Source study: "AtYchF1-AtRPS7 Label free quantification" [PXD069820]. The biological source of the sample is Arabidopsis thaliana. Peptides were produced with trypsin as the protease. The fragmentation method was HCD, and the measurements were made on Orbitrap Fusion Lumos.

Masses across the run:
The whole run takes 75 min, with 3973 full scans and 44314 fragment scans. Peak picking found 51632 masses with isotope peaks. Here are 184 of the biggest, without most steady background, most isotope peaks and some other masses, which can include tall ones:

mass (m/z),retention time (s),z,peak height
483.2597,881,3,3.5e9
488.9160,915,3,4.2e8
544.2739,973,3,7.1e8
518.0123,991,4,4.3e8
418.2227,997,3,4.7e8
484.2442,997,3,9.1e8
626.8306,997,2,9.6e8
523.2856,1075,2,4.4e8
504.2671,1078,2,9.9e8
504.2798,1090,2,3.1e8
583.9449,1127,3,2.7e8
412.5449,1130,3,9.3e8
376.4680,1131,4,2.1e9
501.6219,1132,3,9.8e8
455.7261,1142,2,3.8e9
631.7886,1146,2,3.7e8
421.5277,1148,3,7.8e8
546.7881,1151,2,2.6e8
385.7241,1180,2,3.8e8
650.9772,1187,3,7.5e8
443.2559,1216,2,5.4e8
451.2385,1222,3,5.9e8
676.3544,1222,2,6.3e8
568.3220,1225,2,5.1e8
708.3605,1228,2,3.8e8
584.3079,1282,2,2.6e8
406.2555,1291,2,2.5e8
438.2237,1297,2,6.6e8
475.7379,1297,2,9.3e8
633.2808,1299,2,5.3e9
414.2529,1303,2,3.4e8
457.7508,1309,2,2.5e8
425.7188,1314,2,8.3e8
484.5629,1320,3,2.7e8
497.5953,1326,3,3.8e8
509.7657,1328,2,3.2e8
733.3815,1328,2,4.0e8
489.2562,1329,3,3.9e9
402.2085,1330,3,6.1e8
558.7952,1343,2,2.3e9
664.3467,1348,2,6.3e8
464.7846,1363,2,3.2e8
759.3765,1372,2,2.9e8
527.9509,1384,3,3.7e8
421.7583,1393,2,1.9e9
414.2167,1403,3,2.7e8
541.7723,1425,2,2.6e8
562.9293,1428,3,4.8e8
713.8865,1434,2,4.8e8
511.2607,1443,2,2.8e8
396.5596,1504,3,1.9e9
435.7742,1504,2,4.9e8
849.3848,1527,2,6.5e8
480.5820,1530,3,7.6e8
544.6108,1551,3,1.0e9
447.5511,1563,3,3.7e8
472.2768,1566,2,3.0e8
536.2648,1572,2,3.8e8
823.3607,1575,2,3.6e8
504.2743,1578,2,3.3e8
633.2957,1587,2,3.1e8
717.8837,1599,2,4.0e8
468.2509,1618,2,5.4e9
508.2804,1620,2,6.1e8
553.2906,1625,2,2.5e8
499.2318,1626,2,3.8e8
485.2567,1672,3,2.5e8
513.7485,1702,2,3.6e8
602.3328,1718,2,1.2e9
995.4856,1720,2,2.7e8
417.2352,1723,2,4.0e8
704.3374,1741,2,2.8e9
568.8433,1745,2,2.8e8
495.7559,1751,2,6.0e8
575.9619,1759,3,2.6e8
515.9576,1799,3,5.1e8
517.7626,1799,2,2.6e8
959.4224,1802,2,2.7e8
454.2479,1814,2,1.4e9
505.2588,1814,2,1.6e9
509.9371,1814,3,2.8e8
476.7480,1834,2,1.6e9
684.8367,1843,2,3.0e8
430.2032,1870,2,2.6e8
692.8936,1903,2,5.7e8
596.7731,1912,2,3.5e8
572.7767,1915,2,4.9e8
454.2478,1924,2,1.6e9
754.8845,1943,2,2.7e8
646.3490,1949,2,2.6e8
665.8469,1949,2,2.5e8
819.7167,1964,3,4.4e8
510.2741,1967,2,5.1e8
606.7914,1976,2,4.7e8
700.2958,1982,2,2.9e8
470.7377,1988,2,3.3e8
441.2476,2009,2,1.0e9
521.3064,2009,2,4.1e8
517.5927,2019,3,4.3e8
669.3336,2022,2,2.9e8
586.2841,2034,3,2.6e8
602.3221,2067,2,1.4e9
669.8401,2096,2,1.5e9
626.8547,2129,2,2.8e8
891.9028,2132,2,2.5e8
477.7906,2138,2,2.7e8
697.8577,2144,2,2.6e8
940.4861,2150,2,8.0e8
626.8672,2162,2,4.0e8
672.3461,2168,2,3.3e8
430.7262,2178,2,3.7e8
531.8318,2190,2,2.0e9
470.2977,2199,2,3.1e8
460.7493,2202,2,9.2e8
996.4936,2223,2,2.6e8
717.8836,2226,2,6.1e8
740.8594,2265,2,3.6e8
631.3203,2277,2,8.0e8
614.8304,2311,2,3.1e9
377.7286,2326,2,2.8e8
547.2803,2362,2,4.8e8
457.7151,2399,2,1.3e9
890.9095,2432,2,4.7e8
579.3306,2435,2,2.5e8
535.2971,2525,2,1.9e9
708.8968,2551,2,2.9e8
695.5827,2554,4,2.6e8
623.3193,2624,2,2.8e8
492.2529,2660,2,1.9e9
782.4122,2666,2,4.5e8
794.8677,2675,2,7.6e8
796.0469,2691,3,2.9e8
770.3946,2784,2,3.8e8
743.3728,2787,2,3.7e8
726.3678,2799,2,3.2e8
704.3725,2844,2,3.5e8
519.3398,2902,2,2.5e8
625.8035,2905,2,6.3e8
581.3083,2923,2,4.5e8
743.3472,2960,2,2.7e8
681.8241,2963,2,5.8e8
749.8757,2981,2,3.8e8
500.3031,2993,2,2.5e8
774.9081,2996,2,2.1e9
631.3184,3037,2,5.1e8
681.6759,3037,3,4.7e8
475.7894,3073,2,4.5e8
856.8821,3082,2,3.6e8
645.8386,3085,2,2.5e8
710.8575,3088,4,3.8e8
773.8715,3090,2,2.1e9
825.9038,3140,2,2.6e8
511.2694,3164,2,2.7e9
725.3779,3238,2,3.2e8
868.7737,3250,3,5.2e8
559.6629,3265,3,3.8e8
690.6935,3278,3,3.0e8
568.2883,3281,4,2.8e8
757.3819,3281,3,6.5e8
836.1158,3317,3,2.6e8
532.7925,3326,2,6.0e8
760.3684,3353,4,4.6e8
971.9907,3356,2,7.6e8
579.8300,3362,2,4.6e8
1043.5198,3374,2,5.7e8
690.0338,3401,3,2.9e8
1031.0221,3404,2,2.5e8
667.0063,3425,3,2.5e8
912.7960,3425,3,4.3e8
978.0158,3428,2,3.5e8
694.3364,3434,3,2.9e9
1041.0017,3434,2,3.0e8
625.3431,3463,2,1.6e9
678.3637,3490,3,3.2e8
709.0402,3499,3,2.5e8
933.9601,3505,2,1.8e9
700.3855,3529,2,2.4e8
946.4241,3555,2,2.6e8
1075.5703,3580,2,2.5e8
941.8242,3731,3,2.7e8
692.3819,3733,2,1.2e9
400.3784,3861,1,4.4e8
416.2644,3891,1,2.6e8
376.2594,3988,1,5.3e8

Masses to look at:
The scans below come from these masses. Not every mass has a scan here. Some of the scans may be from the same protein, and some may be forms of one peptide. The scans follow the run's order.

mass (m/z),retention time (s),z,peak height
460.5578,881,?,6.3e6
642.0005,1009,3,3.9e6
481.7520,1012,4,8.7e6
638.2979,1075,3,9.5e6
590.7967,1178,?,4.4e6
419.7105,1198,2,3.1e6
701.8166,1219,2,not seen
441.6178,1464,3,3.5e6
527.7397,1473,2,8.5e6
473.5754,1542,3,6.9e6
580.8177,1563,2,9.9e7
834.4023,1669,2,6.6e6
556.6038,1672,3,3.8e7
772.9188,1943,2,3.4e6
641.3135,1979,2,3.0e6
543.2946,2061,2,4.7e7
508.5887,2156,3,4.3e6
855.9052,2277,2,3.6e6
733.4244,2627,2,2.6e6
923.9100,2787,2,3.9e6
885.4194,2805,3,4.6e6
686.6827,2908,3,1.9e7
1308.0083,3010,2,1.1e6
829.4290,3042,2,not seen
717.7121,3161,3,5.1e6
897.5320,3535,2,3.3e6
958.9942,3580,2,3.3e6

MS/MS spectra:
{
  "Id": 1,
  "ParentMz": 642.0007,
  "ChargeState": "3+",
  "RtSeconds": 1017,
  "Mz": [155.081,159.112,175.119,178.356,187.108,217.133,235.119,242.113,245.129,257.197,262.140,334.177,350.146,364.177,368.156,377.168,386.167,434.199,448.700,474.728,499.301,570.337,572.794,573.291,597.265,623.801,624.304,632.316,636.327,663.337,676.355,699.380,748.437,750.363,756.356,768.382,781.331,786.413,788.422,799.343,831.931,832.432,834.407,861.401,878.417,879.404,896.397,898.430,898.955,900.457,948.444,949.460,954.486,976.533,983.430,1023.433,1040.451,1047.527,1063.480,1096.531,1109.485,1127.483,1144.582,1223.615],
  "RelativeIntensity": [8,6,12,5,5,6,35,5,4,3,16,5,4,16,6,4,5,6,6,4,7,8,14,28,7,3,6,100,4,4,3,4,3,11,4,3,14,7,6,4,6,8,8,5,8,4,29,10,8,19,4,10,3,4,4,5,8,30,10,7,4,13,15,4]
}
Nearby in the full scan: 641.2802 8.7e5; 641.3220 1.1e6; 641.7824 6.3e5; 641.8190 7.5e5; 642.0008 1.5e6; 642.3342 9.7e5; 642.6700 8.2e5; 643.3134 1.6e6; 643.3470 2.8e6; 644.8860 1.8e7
Candidate: KKGVSFTIDC[Carbamidomethyl]SKPVDDK
Confidence: 0.99
Ions assigned:
m/z 257.197: b2
m/z 262.140: y2
m/z 377.168: y3
m/z 474.728: y8^2
m/z 573.291: y5
m/z 636.327: p-NH3^3
m/z 676.355: b12^2
m/z 748.437: b7
m/z 756.356: y13^2
m/z 788.422: y7
m/z 831.931: b15^2
m/z 832.432: b15^2 13C
m/z 834.407: y15^2
m/z 948.444: y8
m/z 976.533: b9
m/z 1063.480: y9
m/z 1223.615: b11
Likely co-fragmented peptide: HPFNSEAPLNR, 2+, precursor 641.32. Ions: y1 175.119, b2 235.119, y4 499.301, y5 570.337, y6 699.380, y7 786.413, y8 900.457, y9 1047.527, y10 1144.582

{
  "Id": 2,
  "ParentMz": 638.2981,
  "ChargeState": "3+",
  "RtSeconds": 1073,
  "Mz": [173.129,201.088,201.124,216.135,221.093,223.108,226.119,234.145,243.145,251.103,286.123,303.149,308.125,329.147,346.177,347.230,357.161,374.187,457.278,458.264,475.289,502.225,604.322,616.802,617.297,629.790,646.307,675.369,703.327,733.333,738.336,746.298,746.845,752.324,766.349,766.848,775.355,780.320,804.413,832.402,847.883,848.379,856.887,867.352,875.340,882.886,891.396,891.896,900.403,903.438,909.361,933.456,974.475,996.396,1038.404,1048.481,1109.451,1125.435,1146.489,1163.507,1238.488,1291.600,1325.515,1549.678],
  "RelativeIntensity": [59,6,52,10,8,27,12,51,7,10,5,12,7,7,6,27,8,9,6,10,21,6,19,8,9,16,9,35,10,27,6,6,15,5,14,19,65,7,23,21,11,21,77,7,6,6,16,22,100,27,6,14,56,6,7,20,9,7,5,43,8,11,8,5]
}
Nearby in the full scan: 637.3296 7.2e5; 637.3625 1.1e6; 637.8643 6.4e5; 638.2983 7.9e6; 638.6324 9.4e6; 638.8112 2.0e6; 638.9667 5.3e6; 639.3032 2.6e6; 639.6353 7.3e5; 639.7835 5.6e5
Candidate: ISYGSNKDDEEAEQLSK
Confidence: 0.99
Ions assigned:
m/z 173.129: a2
m/z 201.088: int. EA
m/z 201.124: b2
m/z 216.135: y2-H2O
m/z 221.093: int. YG
m/z 223.108: int. SY-CO
m/z 234.145: y2
m/z 243.145: int. NK
m/z 251.103: int. SY
m/z 308.125: int. SYG
m/z 329.147: int. AEQ
m/z 346.177: b3-H2O
m/z 347.230: y3
m/z 457.278: y4-H2O
m/z 458.264: y4-NH3
m/z 475.289: y4
m/z 646.307: y11^2
m/z 675.369: y6
m/z 703.327: y12^2
m/z 738.336: y13-NH3^2
m/z 746.845: y13^2
m/z 766.349: y14-H2O^2
m/z 766.848: y14-NH3^2
m/z 775.355: y14^2
m/z 804.413: y7
m/z 847.883: y15-H2O^2
m/z 848.379: b8-NH3
m/z 856.887: y15^2
m/z 891.396: y16-H2O^2
m/z 891.896: y16-NH3^2
m/z 900.403: y16^2
m/z 933.456: y8
m/z 1048.481: y9
m/z 1146.489: y10-NH3
m/z 1163.507: y10
m/z 1291.600: y11

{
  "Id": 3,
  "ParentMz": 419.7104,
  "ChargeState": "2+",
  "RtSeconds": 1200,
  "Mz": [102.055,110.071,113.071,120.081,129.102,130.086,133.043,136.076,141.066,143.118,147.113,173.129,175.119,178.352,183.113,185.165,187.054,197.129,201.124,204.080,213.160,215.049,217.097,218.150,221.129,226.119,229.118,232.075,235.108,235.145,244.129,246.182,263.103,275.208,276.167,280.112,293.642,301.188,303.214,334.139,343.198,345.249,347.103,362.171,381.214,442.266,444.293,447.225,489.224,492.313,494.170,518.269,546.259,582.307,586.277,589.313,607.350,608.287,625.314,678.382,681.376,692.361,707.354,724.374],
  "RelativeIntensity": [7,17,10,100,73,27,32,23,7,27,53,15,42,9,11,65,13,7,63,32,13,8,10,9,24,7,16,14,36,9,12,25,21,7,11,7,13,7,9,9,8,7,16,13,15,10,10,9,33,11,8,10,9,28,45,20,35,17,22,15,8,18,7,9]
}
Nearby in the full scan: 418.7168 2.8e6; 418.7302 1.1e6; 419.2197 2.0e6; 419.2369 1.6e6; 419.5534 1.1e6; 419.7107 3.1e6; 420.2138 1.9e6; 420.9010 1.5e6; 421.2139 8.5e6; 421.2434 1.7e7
Candidate: C[Carbamidomethyl]ADFVVK
Confidence: 0.99
Ions assigned:
m/z 120.081: immonium F
m/z 129.102: y1-H2O
m/z 130.086: y1-NH3
m/z 133.043: a1
m/z 147.113: y1
m/z 204.080: a2
m/z 232.075: b2
m/z 246.182: y2
m/z 334.139: int. ADF
m/z 345.249: y3
m/z 347.103: b3
m/z 362.171: int. DFV
m/z 492.313: y4
m/z 494.170: b4
m/z 607.350: y5
m/z 678.382: y6

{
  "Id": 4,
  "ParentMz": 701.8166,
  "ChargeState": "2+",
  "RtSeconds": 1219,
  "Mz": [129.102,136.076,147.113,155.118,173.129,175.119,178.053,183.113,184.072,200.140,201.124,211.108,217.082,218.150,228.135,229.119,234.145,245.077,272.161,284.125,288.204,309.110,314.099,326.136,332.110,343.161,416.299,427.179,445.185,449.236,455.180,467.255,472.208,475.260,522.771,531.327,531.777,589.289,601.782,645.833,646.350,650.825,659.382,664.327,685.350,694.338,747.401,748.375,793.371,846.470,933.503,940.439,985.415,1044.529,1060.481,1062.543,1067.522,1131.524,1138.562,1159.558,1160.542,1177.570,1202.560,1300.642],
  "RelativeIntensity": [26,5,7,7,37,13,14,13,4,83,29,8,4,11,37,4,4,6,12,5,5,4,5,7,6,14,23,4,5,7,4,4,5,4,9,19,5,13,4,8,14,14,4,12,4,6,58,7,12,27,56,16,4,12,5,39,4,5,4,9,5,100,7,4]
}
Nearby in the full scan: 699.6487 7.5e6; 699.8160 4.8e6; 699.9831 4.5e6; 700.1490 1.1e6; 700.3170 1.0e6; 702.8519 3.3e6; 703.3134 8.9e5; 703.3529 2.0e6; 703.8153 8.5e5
Candidate: GSGGGFFESQSQSK
Confidence: 0.90
Ions assigned:
m/z 129.102: y1-H2O
m/z 147.113: y1
m/z 184.072: b3-H2O
m/z 234.145: y2
m/z 445.185: b6-H2O
m/z 449.236: y4
m/z 664.327: y6
m/z 793.371: y7
m/z 940.439: y8

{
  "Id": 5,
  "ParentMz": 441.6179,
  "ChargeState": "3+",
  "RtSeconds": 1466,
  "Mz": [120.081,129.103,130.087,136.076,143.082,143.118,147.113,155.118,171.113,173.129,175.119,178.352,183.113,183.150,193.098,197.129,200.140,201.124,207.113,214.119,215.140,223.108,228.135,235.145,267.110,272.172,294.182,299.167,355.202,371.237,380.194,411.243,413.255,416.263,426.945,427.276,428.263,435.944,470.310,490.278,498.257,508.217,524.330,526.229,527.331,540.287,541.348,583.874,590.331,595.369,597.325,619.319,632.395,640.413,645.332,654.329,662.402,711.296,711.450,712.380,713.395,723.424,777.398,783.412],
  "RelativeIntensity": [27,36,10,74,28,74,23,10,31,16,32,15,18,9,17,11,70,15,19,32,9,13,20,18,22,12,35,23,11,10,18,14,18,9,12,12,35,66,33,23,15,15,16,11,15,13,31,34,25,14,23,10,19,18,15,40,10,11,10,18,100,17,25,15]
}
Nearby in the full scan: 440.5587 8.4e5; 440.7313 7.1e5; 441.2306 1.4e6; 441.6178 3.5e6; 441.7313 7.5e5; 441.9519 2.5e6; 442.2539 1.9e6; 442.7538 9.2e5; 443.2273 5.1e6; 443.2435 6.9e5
Candidate: RLTVLGAALRPR
Confidence: 0.99
Ions assigned:
m/z 175.119: y1
m/z 272.172: y2
m/z 371.237: b3
m/z 411.243: y3-NH3
m/z 427.276: y8^2
m/z 435.944: p-NH3^3
m/z 470.310: b4
m/z 524.330: y4-NH3
m/z 527.331: y10^2
m/z 583.874: y11^2
m/z 595.369: y5-NH3
m/z 640.413: b6
m/z 711.450: b7
m/z 723.424: y7-NH3

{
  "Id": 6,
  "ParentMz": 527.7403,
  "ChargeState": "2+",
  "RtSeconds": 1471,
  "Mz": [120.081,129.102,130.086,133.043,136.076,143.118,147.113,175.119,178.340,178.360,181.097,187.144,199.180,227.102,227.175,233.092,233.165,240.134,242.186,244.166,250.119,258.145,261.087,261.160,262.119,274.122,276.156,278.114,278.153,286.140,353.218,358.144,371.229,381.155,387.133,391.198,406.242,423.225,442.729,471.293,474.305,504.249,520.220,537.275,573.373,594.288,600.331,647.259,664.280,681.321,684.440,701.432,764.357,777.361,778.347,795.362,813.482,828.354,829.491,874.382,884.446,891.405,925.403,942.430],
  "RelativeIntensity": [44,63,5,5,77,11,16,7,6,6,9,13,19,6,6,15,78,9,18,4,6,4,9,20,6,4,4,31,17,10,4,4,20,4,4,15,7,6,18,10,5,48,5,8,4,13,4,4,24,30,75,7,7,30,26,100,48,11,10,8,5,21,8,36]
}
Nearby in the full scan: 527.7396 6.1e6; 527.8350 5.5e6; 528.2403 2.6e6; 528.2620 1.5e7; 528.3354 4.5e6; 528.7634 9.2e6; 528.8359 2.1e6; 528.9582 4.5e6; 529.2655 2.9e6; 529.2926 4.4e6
Candidate: YNLC[Carbamidomethyl]PEMK
Confidence: 0.99
Ions assigned:
m/z 129.102: y1-H2O
m/z 130.086: y1-NH3
m/z 133.043: immonium C(cam)
m/z 136.076: immonium Y
m/z 147.113: y1
m/z 250.119: a2
m/z 261.087: b2-NH3
m/z 278.114: b2
m/z 278.153: y2
m/z 358.144: int. PEM
m/z 387.133: int. C[Carbamidomethyl]PE
m/z 391.198: b3
m/z 504.249: y4
m/z 647.259: y5-NH3
m/z 664.280: y5
m/z 777.361: y6
m/z 874.382: y7-NH3
m/z 891.405: y7
Likely co-fragmented peptide: LFNSGNFEK, 2+, precursor 528.26. Ions: b2 261.160, y2 276.156, y3 423.225, y5 594.288, y6 681.321, y7 795.362, y8 942.430

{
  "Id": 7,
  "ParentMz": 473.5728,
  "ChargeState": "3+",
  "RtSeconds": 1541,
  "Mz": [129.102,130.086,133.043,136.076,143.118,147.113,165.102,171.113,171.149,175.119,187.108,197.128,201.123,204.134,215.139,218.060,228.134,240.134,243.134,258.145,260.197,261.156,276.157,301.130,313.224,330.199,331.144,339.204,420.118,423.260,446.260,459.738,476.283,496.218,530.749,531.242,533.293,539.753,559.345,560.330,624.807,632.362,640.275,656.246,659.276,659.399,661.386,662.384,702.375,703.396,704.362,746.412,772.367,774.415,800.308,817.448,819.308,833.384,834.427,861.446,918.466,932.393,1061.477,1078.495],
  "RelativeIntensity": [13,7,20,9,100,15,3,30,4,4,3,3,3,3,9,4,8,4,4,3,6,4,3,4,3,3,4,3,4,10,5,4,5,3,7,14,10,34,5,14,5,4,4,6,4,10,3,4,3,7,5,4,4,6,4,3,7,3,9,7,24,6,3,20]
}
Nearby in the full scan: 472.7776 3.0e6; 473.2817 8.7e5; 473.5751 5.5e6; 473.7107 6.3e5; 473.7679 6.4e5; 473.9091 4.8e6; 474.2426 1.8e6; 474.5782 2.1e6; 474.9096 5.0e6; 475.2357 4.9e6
Candidate: AVGIC[Carbamidomethyl]GSDVHYLK
Confidence: 0.90
Ions assigned:
m/z 129.102: y1-H2O
m/z 130.086: y1-NH3
m/z 133.043: immonium C(cam)
m/z 136.076: immonium Y
m/z 143.118: a2
m/z 147.113: y1
m/z 171.113: b2
m/z 218.060: int. C[Carbamidomethyl]G
m/z 228.134: b3
m/z 260.197: y2
m/z 301.130: int. HY
m/z 330.199: y5^2
m/z 331.144: int. GIC[Carbamidomethyl]
m/z 420.118: int. C[Carbamidomethyl]GSD
m/z 423.260: y3
m/z 459.738: y8^2
m/z 530.749: y9-H2O^2
m/z 531.242: y9-NH3^2
m/z 539.753: y9^2
m/z 624.807: y11^2
m/z 774.415: y6
m/z 861.446: y7
m/z 918.466: y8
m/z 1061.477: y9-NH3
m/z 1078.495: y9

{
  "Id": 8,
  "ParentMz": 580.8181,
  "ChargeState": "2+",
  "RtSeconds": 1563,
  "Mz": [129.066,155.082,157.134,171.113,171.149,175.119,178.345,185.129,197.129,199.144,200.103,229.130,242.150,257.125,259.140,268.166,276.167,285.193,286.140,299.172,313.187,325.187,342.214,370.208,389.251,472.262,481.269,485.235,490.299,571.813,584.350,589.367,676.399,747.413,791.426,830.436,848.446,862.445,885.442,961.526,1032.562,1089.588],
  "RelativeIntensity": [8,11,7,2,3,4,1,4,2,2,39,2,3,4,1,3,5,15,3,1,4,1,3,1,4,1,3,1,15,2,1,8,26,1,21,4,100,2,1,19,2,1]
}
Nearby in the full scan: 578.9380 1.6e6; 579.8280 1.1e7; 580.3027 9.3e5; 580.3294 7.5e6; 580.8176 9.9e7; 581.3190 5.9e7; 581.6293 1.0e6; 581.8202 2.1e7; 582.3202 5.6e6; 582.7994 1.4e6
Candidate: AGALGDSVTITR
Confidence: 0.99
Ions assigned:
m/z 129.066: b2
m/z 157.134: int. AL-CO
m/z 171.113: int. LG
m/z 175.119: y1
m/z 185.129: int. AL
m/z 200.103: b3
m/z 242.150: int. GAL
m/z 259.140: y2-NH3
m/z 276.167: y2
m/z 285.193: a4
m/z 286.140: int. LGD
m/z 299.172: int. GALG
m/z 313.187: b4
m/z 342.214: a5
m/z 370.208: b5
m/z 389.251: y3
m/z 472.262: y9-H2O^2
m/z 481.269: y9^2
m/z 485.235: b6
m/z 490.299: y4
m/z 571.813: p-H2O^2
m/z 589.367: y5
m/z 676.399: y6
m/z 791.426: y7
m/z 830.436: y8-H2O
m/z 848.446: y8
m/z 961.526: y9
m/z 1032.562: y10
m/z 1089.588: y11

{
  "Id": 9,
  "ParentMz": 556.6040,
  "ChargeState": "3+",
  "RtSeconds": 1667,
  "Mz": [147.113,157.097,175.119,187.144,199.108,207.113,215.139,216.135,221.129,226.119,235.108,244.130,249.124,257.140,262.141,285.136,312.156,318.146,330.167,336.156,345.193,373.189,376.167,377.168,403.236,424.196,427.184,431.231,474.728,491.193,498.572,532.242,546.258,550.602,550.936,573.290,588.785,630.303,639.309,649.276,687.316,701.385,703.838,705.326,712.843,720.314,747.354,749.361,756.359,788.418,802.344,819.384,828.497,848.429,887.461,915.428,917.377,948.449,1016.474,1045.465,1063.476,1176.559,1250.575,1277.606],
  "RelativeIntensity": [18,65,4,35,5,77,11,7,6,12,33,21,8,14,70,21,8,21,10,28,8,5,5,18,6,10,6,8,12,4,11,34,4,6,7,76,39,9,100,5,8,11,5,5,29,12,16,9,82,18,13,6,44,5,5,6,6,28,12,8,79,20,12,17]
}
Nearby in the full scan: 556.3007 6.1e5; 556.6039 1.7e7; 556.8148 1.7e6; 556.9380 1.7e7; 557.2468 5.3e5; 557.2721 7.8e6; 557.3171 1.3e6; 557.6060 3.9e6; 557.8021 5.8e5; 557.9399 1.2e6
Compared with scan 1, this peptide measures about 256.19 Da lighter. Shared peaks include that scan's y2, y3, y5, y7, y8, y8^2, y9 and y13^2. Moved by the same mass, divided by the ion's charge: scan 1's b15^2 to 703.838 (b13^2 here).
Candidate: GVSFTIDC[Carbamidomethyl]SKPVDDK
Confidence: 0.99
Ions assigned:
m/z 147.113: y1
m/z 157.097: b2
m/z 187.144: int. TI-CO
m/z 207.113: int. SF-CO
m/z 215.139: int. TI
m/z 216.135: a3
m/z 221.129: int. FT-CO
m/z 226.119: b3-H2O
m/z 235.108: int. SF
m/z 244.130: b3
m/z 249.124: int. FT
m/z 262.141: y2
m/z 312.156: int. PVD
m/z 318.146: int. SFT-H2O
m/z 330.167: int. TID
m/z 336.156: int. SFT
m/z 373.189: b4-H2O
m/z 376.167: int. C[Carbamidomethyl]SK
m/z 377.168: y3
m/z 427.184: int. PVDD
m/z 474.728: y8^2
m/z 491.193: int. DC[Carbamidomethyl]SK
m/z 532.242: y9^2
m/z 550.602: p-H2O^3
m/z 550.936: p-H2O^3 13C
m/z 573.290: y5
m/z 588.785: y10^2
m/z 630.303: y11-H2O^2
m/z 639.309: y11^2
m/z 701.385: y6
m/z 703.838: b13^2
m/z 712.843: y12^2
m/z 747.354: y13-H2O^2
m/z 756.359: y13^2
m/z 788.418: y7
m/z 948.449: y8
m/z 1045.465: y9-H2O
m/z 1063.476: y9
m/z 1176.559: y10
m/z 1277.606: y11

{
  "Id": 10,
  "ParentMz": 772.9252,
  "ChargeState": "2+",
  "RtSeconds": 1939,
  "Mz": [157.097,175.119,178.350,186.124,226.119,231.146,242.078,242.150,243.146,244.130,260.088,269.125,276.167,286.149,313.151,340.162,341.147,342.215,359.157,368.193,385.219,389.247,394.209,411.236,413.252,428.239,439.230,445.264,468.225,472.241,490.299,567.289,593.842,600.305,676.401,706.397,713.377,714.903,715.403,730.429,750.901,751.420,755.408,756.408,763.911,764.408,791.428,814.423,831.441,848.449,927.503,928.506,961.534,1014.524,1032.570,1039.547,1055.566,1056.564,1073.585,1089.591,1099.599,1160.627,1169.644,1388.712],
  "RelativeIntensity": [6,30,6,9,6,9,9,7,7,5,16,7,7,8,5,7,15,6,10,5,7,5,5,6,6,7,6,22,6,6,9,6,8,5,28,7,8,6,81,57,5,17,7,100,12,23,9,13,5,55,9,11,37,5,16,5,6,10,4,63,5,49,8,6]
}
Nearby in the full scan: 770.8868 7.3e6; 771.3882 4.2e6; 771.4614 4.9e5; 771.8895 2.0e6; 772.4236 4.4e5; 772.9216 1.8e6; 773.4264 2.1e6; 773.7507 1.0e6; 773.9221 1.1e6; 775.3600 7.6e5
Compared with scan 8, this peptide measures about 384.21 Da heavier. Shared peaks include that scan's y3, y4, y6, y7, y8, y9, y10 and y11.
Candidate: VGGK[Carbamyl]AGALGDSVTITR
Confidence: 0.80
Alternatives: [Carbamyl]-VGGKAGALGDSVTITR (0.05)
Ions assigned for the leading candidate:
m/z 157.097: b2
m/z 175.119: y1
m/z 186.124: a3
m/z 242.078: int. GDS-H2O
m/z 242.150: int. GAL
m/z 243.146: int. K[Carbamyl]A
m/z 260.088: int. GDS
m/z 276.167: y2
m/z 286.149: int. GGK[Carbamyl]
m/z 359.157: int. GDSV
m/z 368.193: b4-NH3
m/z 385.219: b4
m/z 389.247: y3
m/z 439.230: b5-NH3
m/z 490.299: y4
m/z 567.289: b7-NH3
m/z 676.401: y6
m/z 764.408: p-NH3^2
m/z 791.428: y7
m/z 848.449: y8
m/z 961.534: y9
m/z 1032.570: y10
m/z 1089.591: y11
m/z 1160.627: y12

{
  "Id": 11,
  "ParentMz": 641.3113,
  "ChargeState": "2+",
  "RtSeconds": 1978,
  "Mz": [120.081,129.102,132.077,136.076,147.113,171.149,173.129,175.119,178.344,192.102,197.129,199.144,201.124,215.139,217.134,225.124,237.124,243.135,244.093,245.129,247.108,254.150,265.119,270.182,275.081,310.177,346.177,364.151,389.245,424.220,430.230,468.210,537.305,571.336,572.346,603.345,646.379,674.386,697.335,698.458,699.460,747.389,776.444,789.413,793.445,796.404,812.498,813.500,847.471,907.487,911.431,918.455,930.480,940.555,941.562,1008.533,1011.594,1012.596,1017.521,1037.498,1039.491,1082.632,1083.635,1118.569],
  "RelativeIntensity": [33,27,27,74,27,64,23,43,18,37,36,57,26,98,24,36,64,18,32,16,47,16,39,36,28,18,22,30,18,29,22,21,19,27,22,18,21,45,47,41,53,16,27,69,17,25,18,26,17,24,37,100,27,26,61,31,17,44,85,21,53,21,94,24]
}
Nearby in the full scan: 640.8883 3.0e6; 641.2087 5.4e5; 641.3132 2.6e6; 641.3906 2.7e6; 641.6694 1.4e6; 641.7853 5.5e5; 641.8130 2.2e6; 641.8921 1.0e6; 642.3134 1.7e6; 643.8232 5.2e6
Candidate: ELGADVC[Carbamidomethyl]INYK
Confidence: 0.99
Ions assigned:
m/z 129.102: y1-H2O
m/z 136.076: immonium Y
m/z 147.113: y1
m/z 215.139: a2
m/z 225.124: b2-H2O
m/z 243.135: b2
m/z 244.093: int. GAD
m/z 310.177: y2
m/z 424.220: y3
m/z 468.210: b5-H2O
m/z 537.305: y4
m/z 697.335: y5
m/z 796.404: y6
m/z 911.431: y7
m/z 1039.491: y9
Likely co-fragmented peptide: VVAAGANPVLITR, 2+, precursor 640.89. Ions: y1 175.119, b2 199.144, b3 270.182, y6 698.458, y7 812.498, y9 940.555, y10 1011.594, y11 1082.632

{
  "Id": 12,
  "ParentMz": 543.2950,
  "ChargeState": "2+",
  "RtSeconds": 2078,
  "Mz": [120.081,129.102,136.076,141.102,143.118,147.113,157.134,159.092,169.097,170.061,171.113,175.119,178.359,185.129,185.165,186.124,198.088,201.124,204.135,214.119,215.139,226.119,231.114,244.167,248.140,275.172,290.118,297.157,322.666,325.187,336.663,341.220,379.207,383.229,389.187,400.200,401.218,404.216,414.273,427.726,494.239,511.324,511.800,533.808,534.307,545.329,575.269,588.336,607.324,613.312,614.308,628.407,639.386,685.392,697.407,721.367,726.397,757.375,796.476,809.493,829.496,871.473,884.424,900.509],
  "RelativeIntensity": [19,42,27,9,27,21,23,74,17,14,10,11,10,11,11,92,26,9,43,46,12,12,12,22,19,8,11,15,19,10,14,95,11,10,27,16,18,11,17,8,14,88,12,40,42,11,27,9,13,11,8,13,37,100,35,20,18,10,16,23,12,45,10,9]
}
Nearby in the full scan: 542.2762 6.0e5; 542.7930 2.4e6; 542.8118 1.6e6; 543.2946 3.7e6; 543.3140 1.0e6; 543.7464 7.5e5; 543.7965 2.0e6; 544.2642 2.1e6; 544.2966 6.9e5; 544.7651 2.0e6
Candidate: NVWPAIEAGK via the M+1 peak
Confidence: 0.99
Ions assigned:
m/z 129.102: y1-H2O
m/z 147.113: y1
m/z 159.092: immonium W
m/z 186.124: a2
m/z 204.135: y2
m/z 214.119: b2
m/z 275.172: y3
m/z 400.200: b3
m/z 404.216: y4
m/z 427.726: y8-NH3^2
m/z 588.336: y6
m/z 685.392: y7
m/z 871.473: y8

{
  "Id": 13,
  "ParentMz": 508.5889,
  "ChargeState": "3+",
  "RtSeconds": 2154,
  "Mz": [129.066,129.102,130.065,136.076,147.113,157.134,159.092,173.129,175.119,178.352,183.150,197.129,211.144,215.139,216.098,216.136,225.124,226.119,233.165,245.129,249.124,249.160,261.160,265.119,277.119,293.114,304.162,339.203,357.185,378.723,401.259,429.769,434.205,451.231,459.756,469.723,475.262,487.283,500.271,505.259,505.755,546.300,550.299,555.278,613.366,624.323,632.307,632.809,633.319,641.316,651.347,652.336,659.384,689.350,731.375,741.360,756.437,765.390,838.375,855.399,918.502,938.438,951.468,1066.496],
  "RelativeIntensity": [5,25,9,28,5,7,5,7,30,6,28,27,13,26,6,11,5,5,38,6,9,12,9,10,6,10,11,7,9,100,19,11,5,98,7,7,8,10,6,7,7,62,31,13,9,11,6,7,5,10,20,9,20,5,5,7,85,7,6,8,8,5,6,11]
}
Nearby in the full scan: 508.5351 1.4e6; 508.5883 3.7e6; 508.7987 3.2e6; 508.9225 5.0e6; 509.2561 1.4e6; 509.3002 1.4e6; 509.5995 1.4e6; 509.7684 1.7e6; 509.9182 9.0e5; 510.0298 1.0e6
Candidate: EISKDWNTVFER
Confidence: 0.99
Ions assigned:
m/z 159.092: immonium W
m/z 175.119: y1
m/z 215.139: a2
m/z 225.124: b2-H2O
m/z 226.119: y3^2
m/z 304.162: y2
m/z 434.205: y3-NH3
m/z 451.231: y3
m/z 550.299: y4
m/z 555.278: b5-H2O
m/z 632.307: y10-H2O^2
m/z 632.809: y10-NH3^2
m/z 641.316: y10^2
m/z 651.347: y5
m/z 689.350: y11-NH3^2
m/z 741.360: b6-H2O
m/z 765.390: y6
m/z 855.399: b7-H2O
m/z 951.468: y7
m/z 1066.496: y8
Likely co-fragmented peptide: FLPIANVSR, 2+, precursor 508.80. Ions: b2 261.160, y4 475.262, y5 546.300, y6 659.384, y7 756.437

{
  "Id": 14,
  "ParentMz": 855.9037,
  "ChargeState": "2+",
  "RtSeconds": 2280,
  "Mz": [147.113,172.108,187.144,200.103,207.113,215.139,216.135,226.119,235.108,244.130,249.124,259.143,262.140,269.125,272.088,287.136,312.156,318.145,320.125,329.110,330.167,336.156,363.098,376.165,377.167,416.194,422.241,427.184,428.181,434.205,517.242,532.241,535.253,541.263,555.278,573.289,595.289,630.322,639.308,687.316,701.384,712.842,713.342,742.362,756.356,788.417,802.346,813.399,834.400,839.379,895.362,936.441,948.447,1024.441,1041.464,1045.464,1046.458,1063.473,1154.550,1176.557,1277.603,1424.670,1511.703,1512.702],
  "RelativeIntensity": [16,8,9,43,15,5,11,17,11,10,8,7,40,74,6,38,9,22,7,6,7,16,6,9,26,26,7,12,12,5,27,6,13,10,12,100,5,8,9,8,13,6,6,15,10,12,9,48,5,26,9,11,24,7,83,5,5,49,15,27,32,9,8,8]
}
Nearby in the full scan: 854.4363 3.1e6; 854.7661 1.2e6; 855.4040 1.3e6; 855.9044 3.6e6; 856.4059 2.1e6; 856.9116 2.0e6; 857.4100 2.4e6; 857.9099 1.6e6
Compared with scan 9, this peptide measures about 43.00 Da heavier. Recurring here: scan 9's y8, y9, y9^2, y10, y11, y11^2, y12^2 and y13^2. Moved by the same mass: that scan's b2 to 200.103, b3 to 287.136.
Candidate: [Carbamyl]-GVSFTIDC[Carbamidomethyl]SKPVDDK
Confidence: 0.85
Ions assigned:
m/z 147.113: y1
m/z 172.108: a2
m/z 187.144: int. TI-CO
m/z 200.103: b2
m/z 207.113: int. SF-CO
m/z 215.139: int. TI
m/z 216.135: int. SK
m/z 235.108: int. SF
m/z 244.130: y2-H2O
m/z 249.124: int. FT
m/z 259.143: a3
m/z 262.140: y2
m/z 269.125: b3-H2O
m/z 287.136: b3
m/z 312.156: int. PVD
m/z 318.145: int. SFT-H2O
m/z 330.167: int. TID
m/z 336.156: int. SFT
m/z 363.098: int. DC[Carbamidomethyl]S
m/z 376.165: int. C[Carbamidomethyl]SK
m/z 377.167: y3
m/z 416.194: b4-H2O
m/z 427.184: int. PVDD
m/z 434.205: b4
m/z 517.242: b5-H2O
m/z 532.241: y9^2
m/z 535.253: b5
m/z 555.278: y5-H2O
m/z 573.289: y5
m/z 630.322: b6-H2O
m/z 639.308: y11^2
m/z 701.384: y6
m/z 712.842: y12^2
m/z 713.342: y12^2 13C
m/z 756.356: y13^2
m/z 788.417: y7
m/z 948.447: y8
m/z 1045.464: y9-H2O
m/z 1046.458: y9-H2O 13C
m/z 1063.473: y9
m/z 1176.557: y10
m/z 1277.603: y11
m/z 1424.670: y12
m/z 1511.703: y13
m/z 1512.702: y13 13C

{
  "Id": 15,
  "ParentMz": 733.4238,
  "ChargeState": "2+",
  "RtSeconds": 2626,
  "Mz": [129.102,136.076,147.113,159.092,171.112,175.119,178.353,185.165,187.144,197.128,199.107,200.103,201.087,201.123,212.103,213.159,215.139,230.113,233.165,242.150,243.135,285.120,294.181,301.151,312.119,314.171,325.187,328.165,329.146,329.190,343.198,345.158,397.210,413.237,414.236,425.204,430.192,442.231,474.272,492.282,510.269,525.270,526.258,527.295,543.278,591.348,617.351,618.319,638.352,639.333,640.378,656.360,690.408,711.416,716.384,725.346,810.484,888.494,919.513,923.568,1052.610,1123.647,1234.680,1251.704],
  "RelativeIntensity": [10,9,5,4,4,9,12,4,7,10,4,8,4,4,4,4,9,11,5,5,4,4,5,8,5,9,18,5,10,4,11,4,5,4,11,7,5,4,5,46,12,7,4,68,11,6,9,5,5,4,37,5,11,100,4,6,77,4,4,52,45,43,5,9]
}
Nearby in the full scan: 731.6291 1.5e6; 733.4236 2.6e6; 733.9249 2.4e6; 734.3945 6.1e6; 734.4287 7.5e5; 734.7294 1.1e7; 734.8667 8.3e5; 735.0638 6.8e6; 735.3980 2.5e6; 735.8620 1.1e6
Candidate: LTQAELVALPTGPR
Confidence: 0.99
Ions assigned:
m/z 171.112: int. VA
m/z 175.119: y1
m/z 185.165: int. LV-CO
m/z 187.144: a2
m/z 197.128: b2-H2O
m/z 199.107: int. PT
m/z 200.103: int. QA
m/z 201.087: int. AE
m/z 212.103: int. TQ-H2O
m/z 213.159: int. LV
m/z 215.139: b2
m/z 230.113: int. TQ
m/z 243.135: int. EL
m/z 301.151: int. TQA
m/z 314.171: int. AEL
m/z 325.187: b3-H2O
m/z 329.146: int. QAE
m/z 329.190: y3
m/z 343.198: b3
m/z 397.210: b4-NH3
m/z 413.237: int. AELV
m/z 414.236: b4
m/z 430.192: int. TQAE
m/z 442.231: int. QAEL
m/z 510.269: y5-NH3
m/z 525.270: b5-H2O
m/z 527.295: y5
m/z 543.278: b5
m/z 617.351: y12-H2O^2
m/z 638.352: b6-H2O
m/z 639.333: b6-NH3
m/z 640.378: y6
m/z 656.360: b6
m/z 711.416: y7
m/z 810.484: y8
m/z 923.568: y9
m/z 1052.610: y10
m/z 1123.647: y11
m/z 1234.680: y12-NH3
m/z 1251.704: y12

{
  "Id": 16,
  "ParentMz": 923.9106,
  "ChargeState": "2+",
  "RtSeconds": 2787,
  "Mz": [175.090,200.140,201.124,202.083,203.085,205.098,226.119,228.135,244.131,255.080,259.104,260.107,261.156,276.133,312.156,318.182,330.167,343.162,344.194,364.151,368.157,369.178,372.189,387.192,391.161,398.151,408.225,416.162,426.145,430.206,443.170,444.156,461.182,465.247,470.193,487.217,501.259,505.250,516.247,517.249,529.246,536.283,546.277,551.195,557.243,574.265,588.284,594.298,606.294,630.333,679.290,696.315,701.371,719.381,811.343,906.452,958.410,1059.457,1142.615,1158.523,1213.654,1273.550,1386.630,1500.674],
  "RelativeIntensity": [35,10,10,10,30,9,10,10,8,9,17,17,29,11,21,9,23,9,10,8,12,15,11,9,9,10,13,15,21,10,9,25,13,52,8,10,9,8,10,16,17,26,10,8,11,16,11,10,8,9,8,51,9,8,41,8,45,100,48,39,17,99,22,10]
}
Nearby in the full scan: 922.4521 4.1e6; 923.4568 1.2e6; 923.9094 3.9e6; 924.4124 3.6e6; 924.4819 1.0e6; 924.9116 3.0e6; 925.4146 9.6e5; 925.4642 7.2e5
Candidate: AMGSNIDVTFDC[Carbamidomethyl]AGFNK
Confidence: 0.99
Ions assigned:
m/z 175.090: a2
m/z 200.140: int. NI-CO
m/z 201.124: int. VT
m/z 202.083: int. SN
m/z 203.085: b2
m/z 205.098: int. GF
m/z 228.135: int. NI
m/z 244.131: y2-NH3
m/z 259.104: int. GSN
m/z 260.107: b3
m/z 261.156: y2
m/z 276.133: int. AGF
m/z 343.162: int. NID
m/z 364.151: int. TFD
m/z 372.189: int. GSNI
m/z 408.225: y3
m/z 443.170: b5-H2O
m/z 444.156: b5-NH3
m/z 461.182: b5
m/z 465.247: y4
m/z 536.283: y5
m/z 557.243: b6-NH3
m/z 574.265: b6
m/z 679.290: y6-NH3
m/z 696.315: y6
m/z 811.343: y7
m/z 958.410: y8
m/z 1059.457: y9
m/z 1158.523: y10
m/z 1273.550: y11
m/z 1386.630: y12
m/z 1500.674: y13

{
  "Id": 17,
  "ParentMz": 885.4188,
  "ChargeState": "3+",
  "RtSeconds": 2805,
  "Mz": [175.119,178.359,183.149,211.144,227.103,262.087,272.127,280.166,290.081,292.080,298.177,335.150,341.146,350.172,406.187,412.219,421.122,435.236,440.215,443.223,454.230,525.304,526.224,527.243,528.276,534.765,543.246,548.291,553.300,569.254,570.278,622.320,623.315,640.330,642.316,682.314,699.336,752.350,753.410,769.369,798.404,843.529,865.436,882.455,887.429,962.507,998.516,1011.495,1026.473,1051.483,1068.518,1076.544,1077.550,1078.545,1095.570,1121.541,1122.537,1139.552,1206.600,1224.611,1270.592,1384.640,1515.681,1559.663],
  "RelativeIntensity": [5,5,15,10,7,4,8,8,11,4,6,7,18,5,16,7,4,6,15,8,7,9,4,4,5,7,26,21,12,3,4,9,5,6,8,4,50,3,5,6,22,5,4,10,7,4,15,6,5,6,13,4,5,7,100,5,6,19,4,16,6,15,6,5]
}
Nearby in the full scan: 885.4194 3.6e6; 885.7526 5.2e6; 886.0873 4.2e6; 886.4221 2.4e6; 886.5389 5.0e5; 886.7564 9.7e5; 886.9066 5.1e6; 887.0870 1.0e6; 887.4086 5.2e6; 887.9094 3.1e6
Candidate: LPENVSLEEGAMC[Carbamidomethyl]EPLSVGVHAC[Carbamidomethyl]R
Confidence: 0.90
Alternatives: PLENVSLEEGAMC[Carbamidomethyl]EPLSVGVHAC[Carbamidomethyl]R (0.10)
Ions assigned for the leading candidate:
m/z 175.119: y1
m/z 183.149: a2
m/z 211.144: b2
m/z 227.103: int. PE
m/z 262.087: int. C[Carbamidomethyl]E-CO
m/z 272.127: y4^2
m/z 280.166: int. PLS-H2O
m/z 290.081: int. C[Carbamidomethyl]E
m/z 292.080: int. MC[Carbamidomethyl]
m/z 298.177: int. PLS
m/z 335.150: y2
m/z 341.146: int. PEN
m/z 350.172: y6^2
m/z 406.187: y3
m/z 421.122: int. MC[Carbamidomethyl]E
m/z 440.215: int. PENV
m/z 443.223: y8^2
m/z 454.230: b4
m/z 525.304: a5
m/z 526.224: y4-NH3
m/z 527.243: int. PENVS
m/z 543.246: y4
m/z 548.291: y10^2
m/z 553.300: b5
m/z 622.320: b6-H2O
m/z 640.330: b6
m/z 642.316: y5
m/z 682.314: y6-NH3
m/z 699.336: y6
m/z 753.410: b7
m/z 798.404: y7
m/z 865.436: b8-NH3
m/z 882.455: b8
m/z 998.516: y9
m/z 1011.495: b9
m/z 1051.483: y19^2
m/z 1068.518: b10
m/z 1077.550: y10-H2O
m/z 1078.545: y10-NH3
m/z 1095.570: y10
m/z 1121.541: b11-H2O
m/z 1122.537: b11-NH3
m/z 1139.552: b11
m/z 1206.600: y11-H2O
m/z 1224.611: y11
m/z 1270.592: b12
m/z 1384.640: y12
m/z 1515.681: y13
m/z 1559.663: b14

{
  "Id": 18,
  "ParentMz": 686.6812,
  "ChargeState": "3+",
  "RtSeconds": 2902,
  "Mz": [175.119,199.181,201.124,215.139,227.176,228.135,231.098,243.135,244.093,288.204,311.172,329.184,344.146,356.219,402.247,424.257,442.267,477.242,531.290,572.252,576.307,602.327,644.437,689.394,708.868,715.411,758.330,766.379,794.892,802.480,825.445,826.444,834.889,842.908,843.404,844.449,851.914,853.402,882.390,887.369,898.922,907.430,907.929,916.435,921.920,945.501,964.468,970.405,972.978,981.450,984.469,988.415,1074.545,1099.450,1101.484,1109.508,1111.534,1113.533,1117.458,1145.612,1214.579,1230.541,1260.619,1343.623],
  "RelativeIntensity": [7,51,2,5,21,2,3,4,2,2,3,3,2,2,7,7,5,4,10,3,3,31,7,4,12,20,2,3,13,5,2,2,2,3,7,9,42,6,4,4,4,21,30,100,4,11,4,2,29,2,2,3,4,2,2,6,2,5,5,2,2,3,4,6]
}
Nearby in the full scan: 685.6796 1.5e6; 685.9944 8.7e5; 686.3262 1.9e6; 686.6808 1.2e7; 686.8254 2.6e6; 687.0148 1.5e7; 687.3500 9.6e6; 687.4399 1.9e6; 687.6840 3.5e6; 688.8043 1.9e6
Candidate: LLENGDRWETEIAENLR
Confidence: 0.99
Ions assigned:
m/z 175.119: y1
m/z 199.181: a2
m/z 215.139: int. LE-CO
m/z 227.176: b2
m/z 228.135: int. NL
m/z 231.098: int. ET
m/z 243.135: int. LE
m/z 244.093: int. EN
m/z 288.204: y2
m/z 356.219: b3
m/z 402.247: y3
m/z 531.290: y4
m/z 602.327: y5
m/z 708.868: y11^2
m/z 715.411: y6
m/z 766.379: y12^2
m/z 794.892: y13^2
m/z 826.444: y7-H2O
m/z 842.908: y14-H2O^2
m/z 843.404: y14-NH3^2
m/z 844.449: y7
m/z 851.914: y14^2
m/z 907.430: y15-H2O^2
m/z 907.929: y15-NH3^2
m/z 916.435: y15^2
m/z 945.501: y8
m/z 964.468: y16-NH3^2
m/z 972.978: y16^2
m/z 1074.545: y9
m/z 1113.533: b9
m/z 1214.579: b10
m/z 1260.619: y10
m/z 1343.623: b11
Likely co-fragmented peptide: DIDEVILVGGSTR, 2+, precursor 687.37. Ions: b3 344.146, y5 477.242, y6 576.307, y7 689.394, y8 802.480, y11 1145.612

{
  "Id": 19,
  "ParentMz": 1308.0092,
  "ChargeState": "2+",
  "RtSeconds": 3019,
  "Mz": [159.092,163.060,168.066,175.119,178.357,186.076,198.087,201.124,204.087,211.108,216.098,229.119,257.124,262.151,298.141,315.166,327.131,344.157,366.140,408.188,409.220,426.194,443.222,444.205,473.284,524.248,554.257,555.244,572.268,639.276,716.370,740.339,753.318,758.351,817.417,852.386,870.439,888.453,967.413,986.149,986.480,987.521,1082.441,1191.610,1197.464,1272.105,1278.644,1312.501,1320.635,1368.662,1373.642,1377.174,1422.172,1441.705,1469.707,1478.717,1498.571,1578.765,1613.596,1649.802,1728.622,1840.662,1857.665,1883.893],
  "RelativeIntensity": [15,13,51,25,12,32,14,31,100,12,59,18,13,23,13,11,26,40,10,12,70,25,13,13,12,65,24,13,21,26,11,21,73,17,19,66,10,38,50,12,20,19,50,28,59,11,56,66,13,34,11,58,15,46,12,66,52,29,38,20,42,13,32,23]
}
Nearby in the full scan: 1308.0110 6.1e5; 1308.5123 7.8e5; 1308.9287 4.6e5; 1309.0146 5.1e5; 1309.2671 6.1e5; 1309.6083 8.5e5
Candidate: EVSQQWEDDWDDDDVNDDFSR
Confidence: 0.99
Ions assigned:
m/z 159.092: immonium W
m/z 175.119: y1
m/z 198.087: int. SQ-H2O
m/z 201.124: a2
m/z 211.108: b2-H2O
m/z 216.098: int. SQ
m/z 229.119: b2
m/z 257.124: int. QQ
m/z 262.151: y2
m/z 298.141: b3-H2O
m/z 315.166: int. VSQ
m/z 344.157: int. SQQ
m/z 409.220: y3
m/z 426.194: b4-H2O
m/z 443.222: int. VSQQ
m/z 444.205: b4
m/z 524.248: y4
m/z 554.257: b5-H2O
m/z 555.244: b5-NH3
m/z 572.268: b5
m/z 639.276: y5
m/z 740.339: b6-H2O
m/z 753.318: y6
m/z 758.351: b6
m/z 852.386: y7
m/z 967.413: y8
m/z 1082.441: y9
m/z 1197.464: y10
m/z 1312.501: y11
m/z 1498.571: y12
m/z 1613.596: y13
m/z 1728.622: y14
m/z 1840.662: y15-NH3
m/z 1857.665: y15

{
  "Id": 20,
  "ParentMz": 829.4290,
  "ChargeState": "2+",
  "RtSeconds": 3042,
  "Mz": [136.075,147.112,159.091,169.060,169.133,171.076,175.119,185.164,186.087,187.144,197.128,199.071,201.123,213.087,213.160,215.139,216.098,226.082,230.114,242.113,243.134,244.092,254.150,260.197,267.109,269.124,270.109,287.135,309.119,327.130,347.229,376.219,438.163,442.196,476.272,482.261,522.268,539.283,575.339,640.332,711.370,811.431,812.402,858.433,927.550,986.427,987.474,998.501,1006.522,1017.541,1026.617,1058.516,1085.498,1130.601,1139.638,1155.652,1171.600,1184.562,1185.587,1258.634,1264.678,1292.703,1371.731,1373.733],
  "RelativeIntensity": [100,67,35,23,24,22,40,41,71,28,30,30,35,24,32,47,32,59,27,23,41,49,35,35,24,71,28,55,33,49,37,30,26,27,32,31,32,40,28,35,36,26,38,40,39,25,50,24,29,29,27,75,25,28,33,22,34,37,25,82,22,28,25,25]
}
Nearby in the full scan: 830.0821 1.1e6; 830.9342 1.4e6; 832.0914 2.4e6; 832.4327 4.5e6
Candidate: GQTISLAEFATYGTAK
Confidence: 0.99
Ions assigned:
m/z 136.075: immonium Y
m/z 147.112: y1
m/z 169.060: b2-NH3
m/z 186.087: b2
m/z 201.123: y2-NH3
m/z 230.114: int. GTA
m/z 269.124: b3-H2O
m/z 270.109: b3-NH3
m/z 287.135: b3
m/z 376.219: y4
m/z 539.283: y5
m/z 640.332: y6
m/z 711.370: y7
m/z 858.433: y8
m/z 987.474: y9
m/z 1058.516: y10
m/z 1171.600: y11
m/z 1258.634: y12
m/z 1371.731: y13
Likely co-fragmented peptide: ENTEGEYAGLEHEVVPGVVESLK, 3+, precursor 829.08. Ions: b2 244.092, y2 260.197, y3 347.229, y4 476.272, y5 575.339, y9 927.550, y10 1026.617

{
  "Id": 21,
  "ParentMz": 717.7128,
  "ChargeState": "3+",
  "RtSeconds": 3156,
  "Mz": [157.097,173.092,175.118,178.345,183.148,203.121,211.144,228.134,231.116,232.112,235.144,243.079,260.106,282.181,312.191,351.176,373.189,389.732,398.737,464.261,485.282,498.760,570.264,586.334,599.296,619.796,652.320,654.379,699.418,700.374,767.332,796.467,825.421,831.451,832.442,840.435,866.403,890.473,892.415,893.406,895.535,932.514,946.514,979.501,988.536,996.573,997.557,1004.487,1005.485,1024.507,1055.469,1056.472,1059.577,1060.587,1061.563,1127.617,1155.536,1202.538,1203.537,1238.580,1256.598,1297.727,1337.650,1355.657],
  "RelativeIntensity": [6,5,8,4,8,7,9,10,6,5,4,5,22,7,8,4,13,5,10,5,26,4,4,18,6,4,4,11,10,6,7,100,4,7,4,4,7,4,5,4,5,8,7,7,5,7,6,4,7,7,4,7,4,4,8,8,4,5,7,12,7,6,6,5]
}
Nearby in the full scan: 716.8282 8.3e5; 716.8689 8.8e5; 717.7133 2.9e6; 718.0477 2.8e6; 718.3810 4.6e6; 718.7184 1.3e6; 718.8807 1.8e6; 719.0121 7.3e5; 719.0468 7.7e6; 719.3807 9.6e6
Candidate: VC[Carbamidomethyl]LVGMGHGIMTVPLTPAAAR
Confidence: 0.99
Ions assigned:
m/z 157.097: int. VG
m/z 175.118: y1
m/z 183.148: int. PL-CO
m/z 211.144: int. PL
m/z 232.112: a2
m/z 260.106: b2
m/z 312.191: int. PLT
m/z 373.189: b3
m/z 389.732: y8-H2O^2
m/z 398.737: y8^2
m/z 485.282: y5
m/z 586.334: y6
m/z 619.796: b12-H2O^2
m/z 699.418: y7
m/z 796.467: y8
m/z 840.435: y17^2
m/z 893.406: b9-H2O
m/z 895.535: y9
m/z 946.514: y19^2
m/z 996.573: y10
m/z 1024.507: b10
m/z 1127.617: y11
m/z 1155.536: b11
m/z 1238.580: b12-H2O
m/z 1256.598: b12
m/z 1297.727: y13
m/z 1337.650: b13-H2O
m/z 1355.657: b13

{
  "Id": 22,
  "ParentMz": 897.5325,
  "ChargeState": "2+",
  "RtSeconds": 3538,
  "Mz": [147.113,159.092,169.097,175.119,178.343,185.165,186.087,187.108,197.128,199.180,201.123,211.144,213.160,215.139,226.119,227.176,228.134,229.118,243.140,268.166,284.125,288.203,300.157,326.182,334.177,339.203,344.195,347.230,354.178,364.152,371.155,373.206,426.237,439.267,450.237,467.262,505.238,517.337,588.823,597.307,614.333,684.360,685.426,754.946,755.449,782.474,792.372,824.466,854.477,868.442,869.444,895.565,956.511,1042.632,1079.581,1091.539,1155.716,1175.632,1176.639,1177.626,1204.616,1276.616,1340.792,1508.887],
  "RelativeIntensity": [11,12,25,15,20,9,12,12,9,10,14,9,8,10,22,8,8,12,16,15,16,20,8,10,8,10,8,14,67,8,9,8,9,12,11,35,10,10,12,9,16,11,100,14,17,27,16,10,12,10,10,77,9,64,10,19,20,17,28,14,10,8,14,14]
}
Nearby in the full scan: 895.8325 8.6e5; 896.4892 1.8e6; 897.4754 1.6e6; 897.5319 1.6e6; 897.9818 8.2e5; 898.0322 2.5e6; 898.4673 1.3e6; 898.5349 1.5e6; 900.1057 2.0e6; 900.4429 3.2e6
Candidate: VSVPAGQIFPIPAGISLK
Confidence: 0.99
Ions assigned:
m/z 147.113: y1
m/z 169.097: b2-H2O
m/z 187.108: b2
m/z 226.119: int. PAG
m/z 268.166: b3-H2O
m/z 339.203: int. IPAG
m/z 347.230: y3
m/z 354.178: int. PAGQ
m/z 426.237: int. PAGIS
m/z 467.262: int. PAGQI
m/z 517.337: y5
m/z 614.333: int. PAGQIF
m/z 685.426: y7
m/z 754.946: y15^2
m/z 755.449: y15^2 13C
m/z 895.565: y9
m/z 1042.632: y10
m/z 1155.716: y11
m/z 1340.792: y13
m/z 1508.887: y15

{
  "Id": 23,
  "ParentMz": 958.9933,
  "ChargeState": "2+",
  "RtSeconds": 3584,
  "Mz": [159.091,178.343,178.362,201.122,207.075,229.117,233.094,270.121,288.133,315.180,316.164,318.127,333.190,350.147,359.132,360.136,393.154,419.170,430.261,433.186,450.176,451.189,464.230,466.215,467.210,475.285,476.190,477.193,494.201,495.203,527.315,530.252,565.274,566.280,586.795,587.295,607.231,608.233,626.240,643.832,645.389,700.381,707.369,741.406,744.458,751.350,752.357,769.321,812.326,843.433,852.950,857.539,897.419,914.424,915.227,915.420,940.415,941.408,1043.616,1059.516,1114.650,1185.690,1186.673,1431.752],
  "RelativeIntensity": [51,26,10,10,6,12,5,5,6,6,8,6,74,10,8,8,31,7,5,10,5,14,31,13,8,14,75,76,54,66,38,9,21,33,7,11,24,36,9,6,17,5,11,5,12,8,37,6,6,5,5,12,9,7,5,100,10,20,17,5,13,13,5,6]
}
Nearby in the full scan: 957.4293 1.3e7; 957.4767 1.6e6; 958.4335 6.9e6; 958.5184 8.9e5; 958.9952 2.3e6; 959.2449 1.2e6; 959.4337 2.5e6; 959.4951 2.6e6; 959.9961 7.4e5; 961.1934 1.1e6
Candidate: VEEENMAAWLVGINTLK
Confidence: 0.99
Ions assigned:
m/z 159.091: immonium W
m/z 201.122: a2
m/z 229.117: b2
m/z 475.285: y4
m/z 645.389: y6
m/z 744.458: y7
m/z 857.539: y8
m/z 1043.616: y9
m/z 1114.650: y10
m/z 1185.690: y11

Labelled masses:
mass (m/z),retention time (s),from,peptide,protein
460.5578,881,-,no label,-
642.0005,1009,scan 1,KKGVSFTIDC[Carbamidomethyl]SKPVDDK,RPL22B (or a close relative)
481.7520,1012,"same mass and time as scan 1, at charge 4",KKGVSFTIDC[Carbamidomethyl]SKPVDDK,RPL22B (or a close relative)
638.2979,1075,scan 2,ISYGSNKDDEEAEQLSK,At1g79010
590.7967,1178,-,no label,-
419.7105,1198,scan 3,C[Carbamidomethyl]ADFVVK,SDH
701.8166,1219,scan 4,GSGGGFFESQSQSK,EIF4B3
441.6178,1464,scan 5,RLTVLGAALRPR,Enoyl reductase (ER) domain-containing protein (A0A178V300)
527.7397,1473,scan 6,YNLC[Carbamidomethyl]PEMK,SDH
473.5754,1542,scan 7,AVGIC[Carbamidomethyl]GSDVHYLK,SDH
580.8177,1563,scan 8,AGALGDSVTITR,RPL22B
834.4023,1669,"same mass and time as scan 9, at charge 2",GVSFTIDC[Carbamidomethyl]SKPVDDK,RPL22B (or a close relative)
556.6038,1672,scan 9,GVSFTIDC[Carbamidomethyl]SKPVDDK,RPL22B (or a close relative)
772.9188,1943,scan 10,VGGK[Carbamyl]AGALGDSVTITR (site uncertain),RPL22B
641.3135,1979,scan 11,ELGADVC[Carbamidomethyl]INYK,Enoyl reductase (ER) domain-containing protein (A0A178V300)
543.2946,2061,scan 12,NVWPAIEAGK via the M+1 peak,Enoyl reductase (ER) domain-containing protein (A0A178V300)
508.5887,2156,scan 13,EISKDWNTVFER,At1g79010
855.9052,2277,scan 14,[Carbamyl]-GVSFTIDC[Carbamidomethyl]SKPVDDK,RPL22B (or a close relative)
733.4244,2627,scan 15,LTQAELVALPTGPR,EIF4B3
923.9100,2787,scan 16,AMGSNIDVTFDC[Carbamidomethyl]AGFNK,SDH
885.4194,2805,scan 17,LPENVSLEEGAMC[Carbamidomethyl]EPLSVGVHAC[Carbamidomethyl]R,SDH
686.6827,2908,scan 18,LLENGDRWETEIAENLR,At1g79010 (or a close relative)
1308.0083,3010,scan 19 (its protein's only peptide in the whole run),EVSQQWEDDWDDDDVNDDFSR,DSS1(I) (rests on one peptide)
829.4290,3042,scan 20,GQTISLAEFATYGTAK,EIF4B3
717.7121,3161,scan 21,VC[Carbamidomethyl]LVGMGHGIMTVPLTPAAAR,SDH
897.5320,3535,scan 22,VSVPAGQIFPIPAGISLK,Enoyl reductase (ER) domain-containing protein (A0A178V300)
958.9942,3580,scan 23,VEEENMAAWLVGINTLK,SDH

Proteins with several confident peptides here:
- Scans 1, 8, 9, 10 and 14: 4 peptides of Large ribosomal subunit protein eL22z (RPL22B, Q9M9W1). These scans cover residues 13-29 and 46-61 of its 124 residues. 2 of the peptides could also come from a close relative.
- Scans 2, 13 and 18: 3 peptides of NADH dehydrogenase [ubiquinone] iron-sulfur protein 8-A, mitochondrial (At1g79010, Q42599). These scans cover residues 38-66 and 200-216 of its 222 residues. 1 of the peptides could also come from a close relative.
- Scans 3, 6, 7, 16, 17, 21 and 23: 7 peptides of Sorbitol dehydrogenase (SDH, Q9FJ95). These scans cover residues 14-30, 50-62, 66-72, 120-127, 152-175, 250-266 and 281-301 of its 364 residues.
- Scans 4, 15 and 20: 3 peptides of Eukaryotic translation initiation factor 4B3 (EIF4B3, Q9SZP8). These scans cover residues 61-76, 86-99 and 187-200 of its 452 residues.
- Scans 5, 11, 12 and 22: 4 peptides of Enoyl reductase (ER) domain-containing protein (At4g21580, A0A178V300). These scans cover residues 98-115, 182-192, 256-267 and 282-291 of its 325 residues.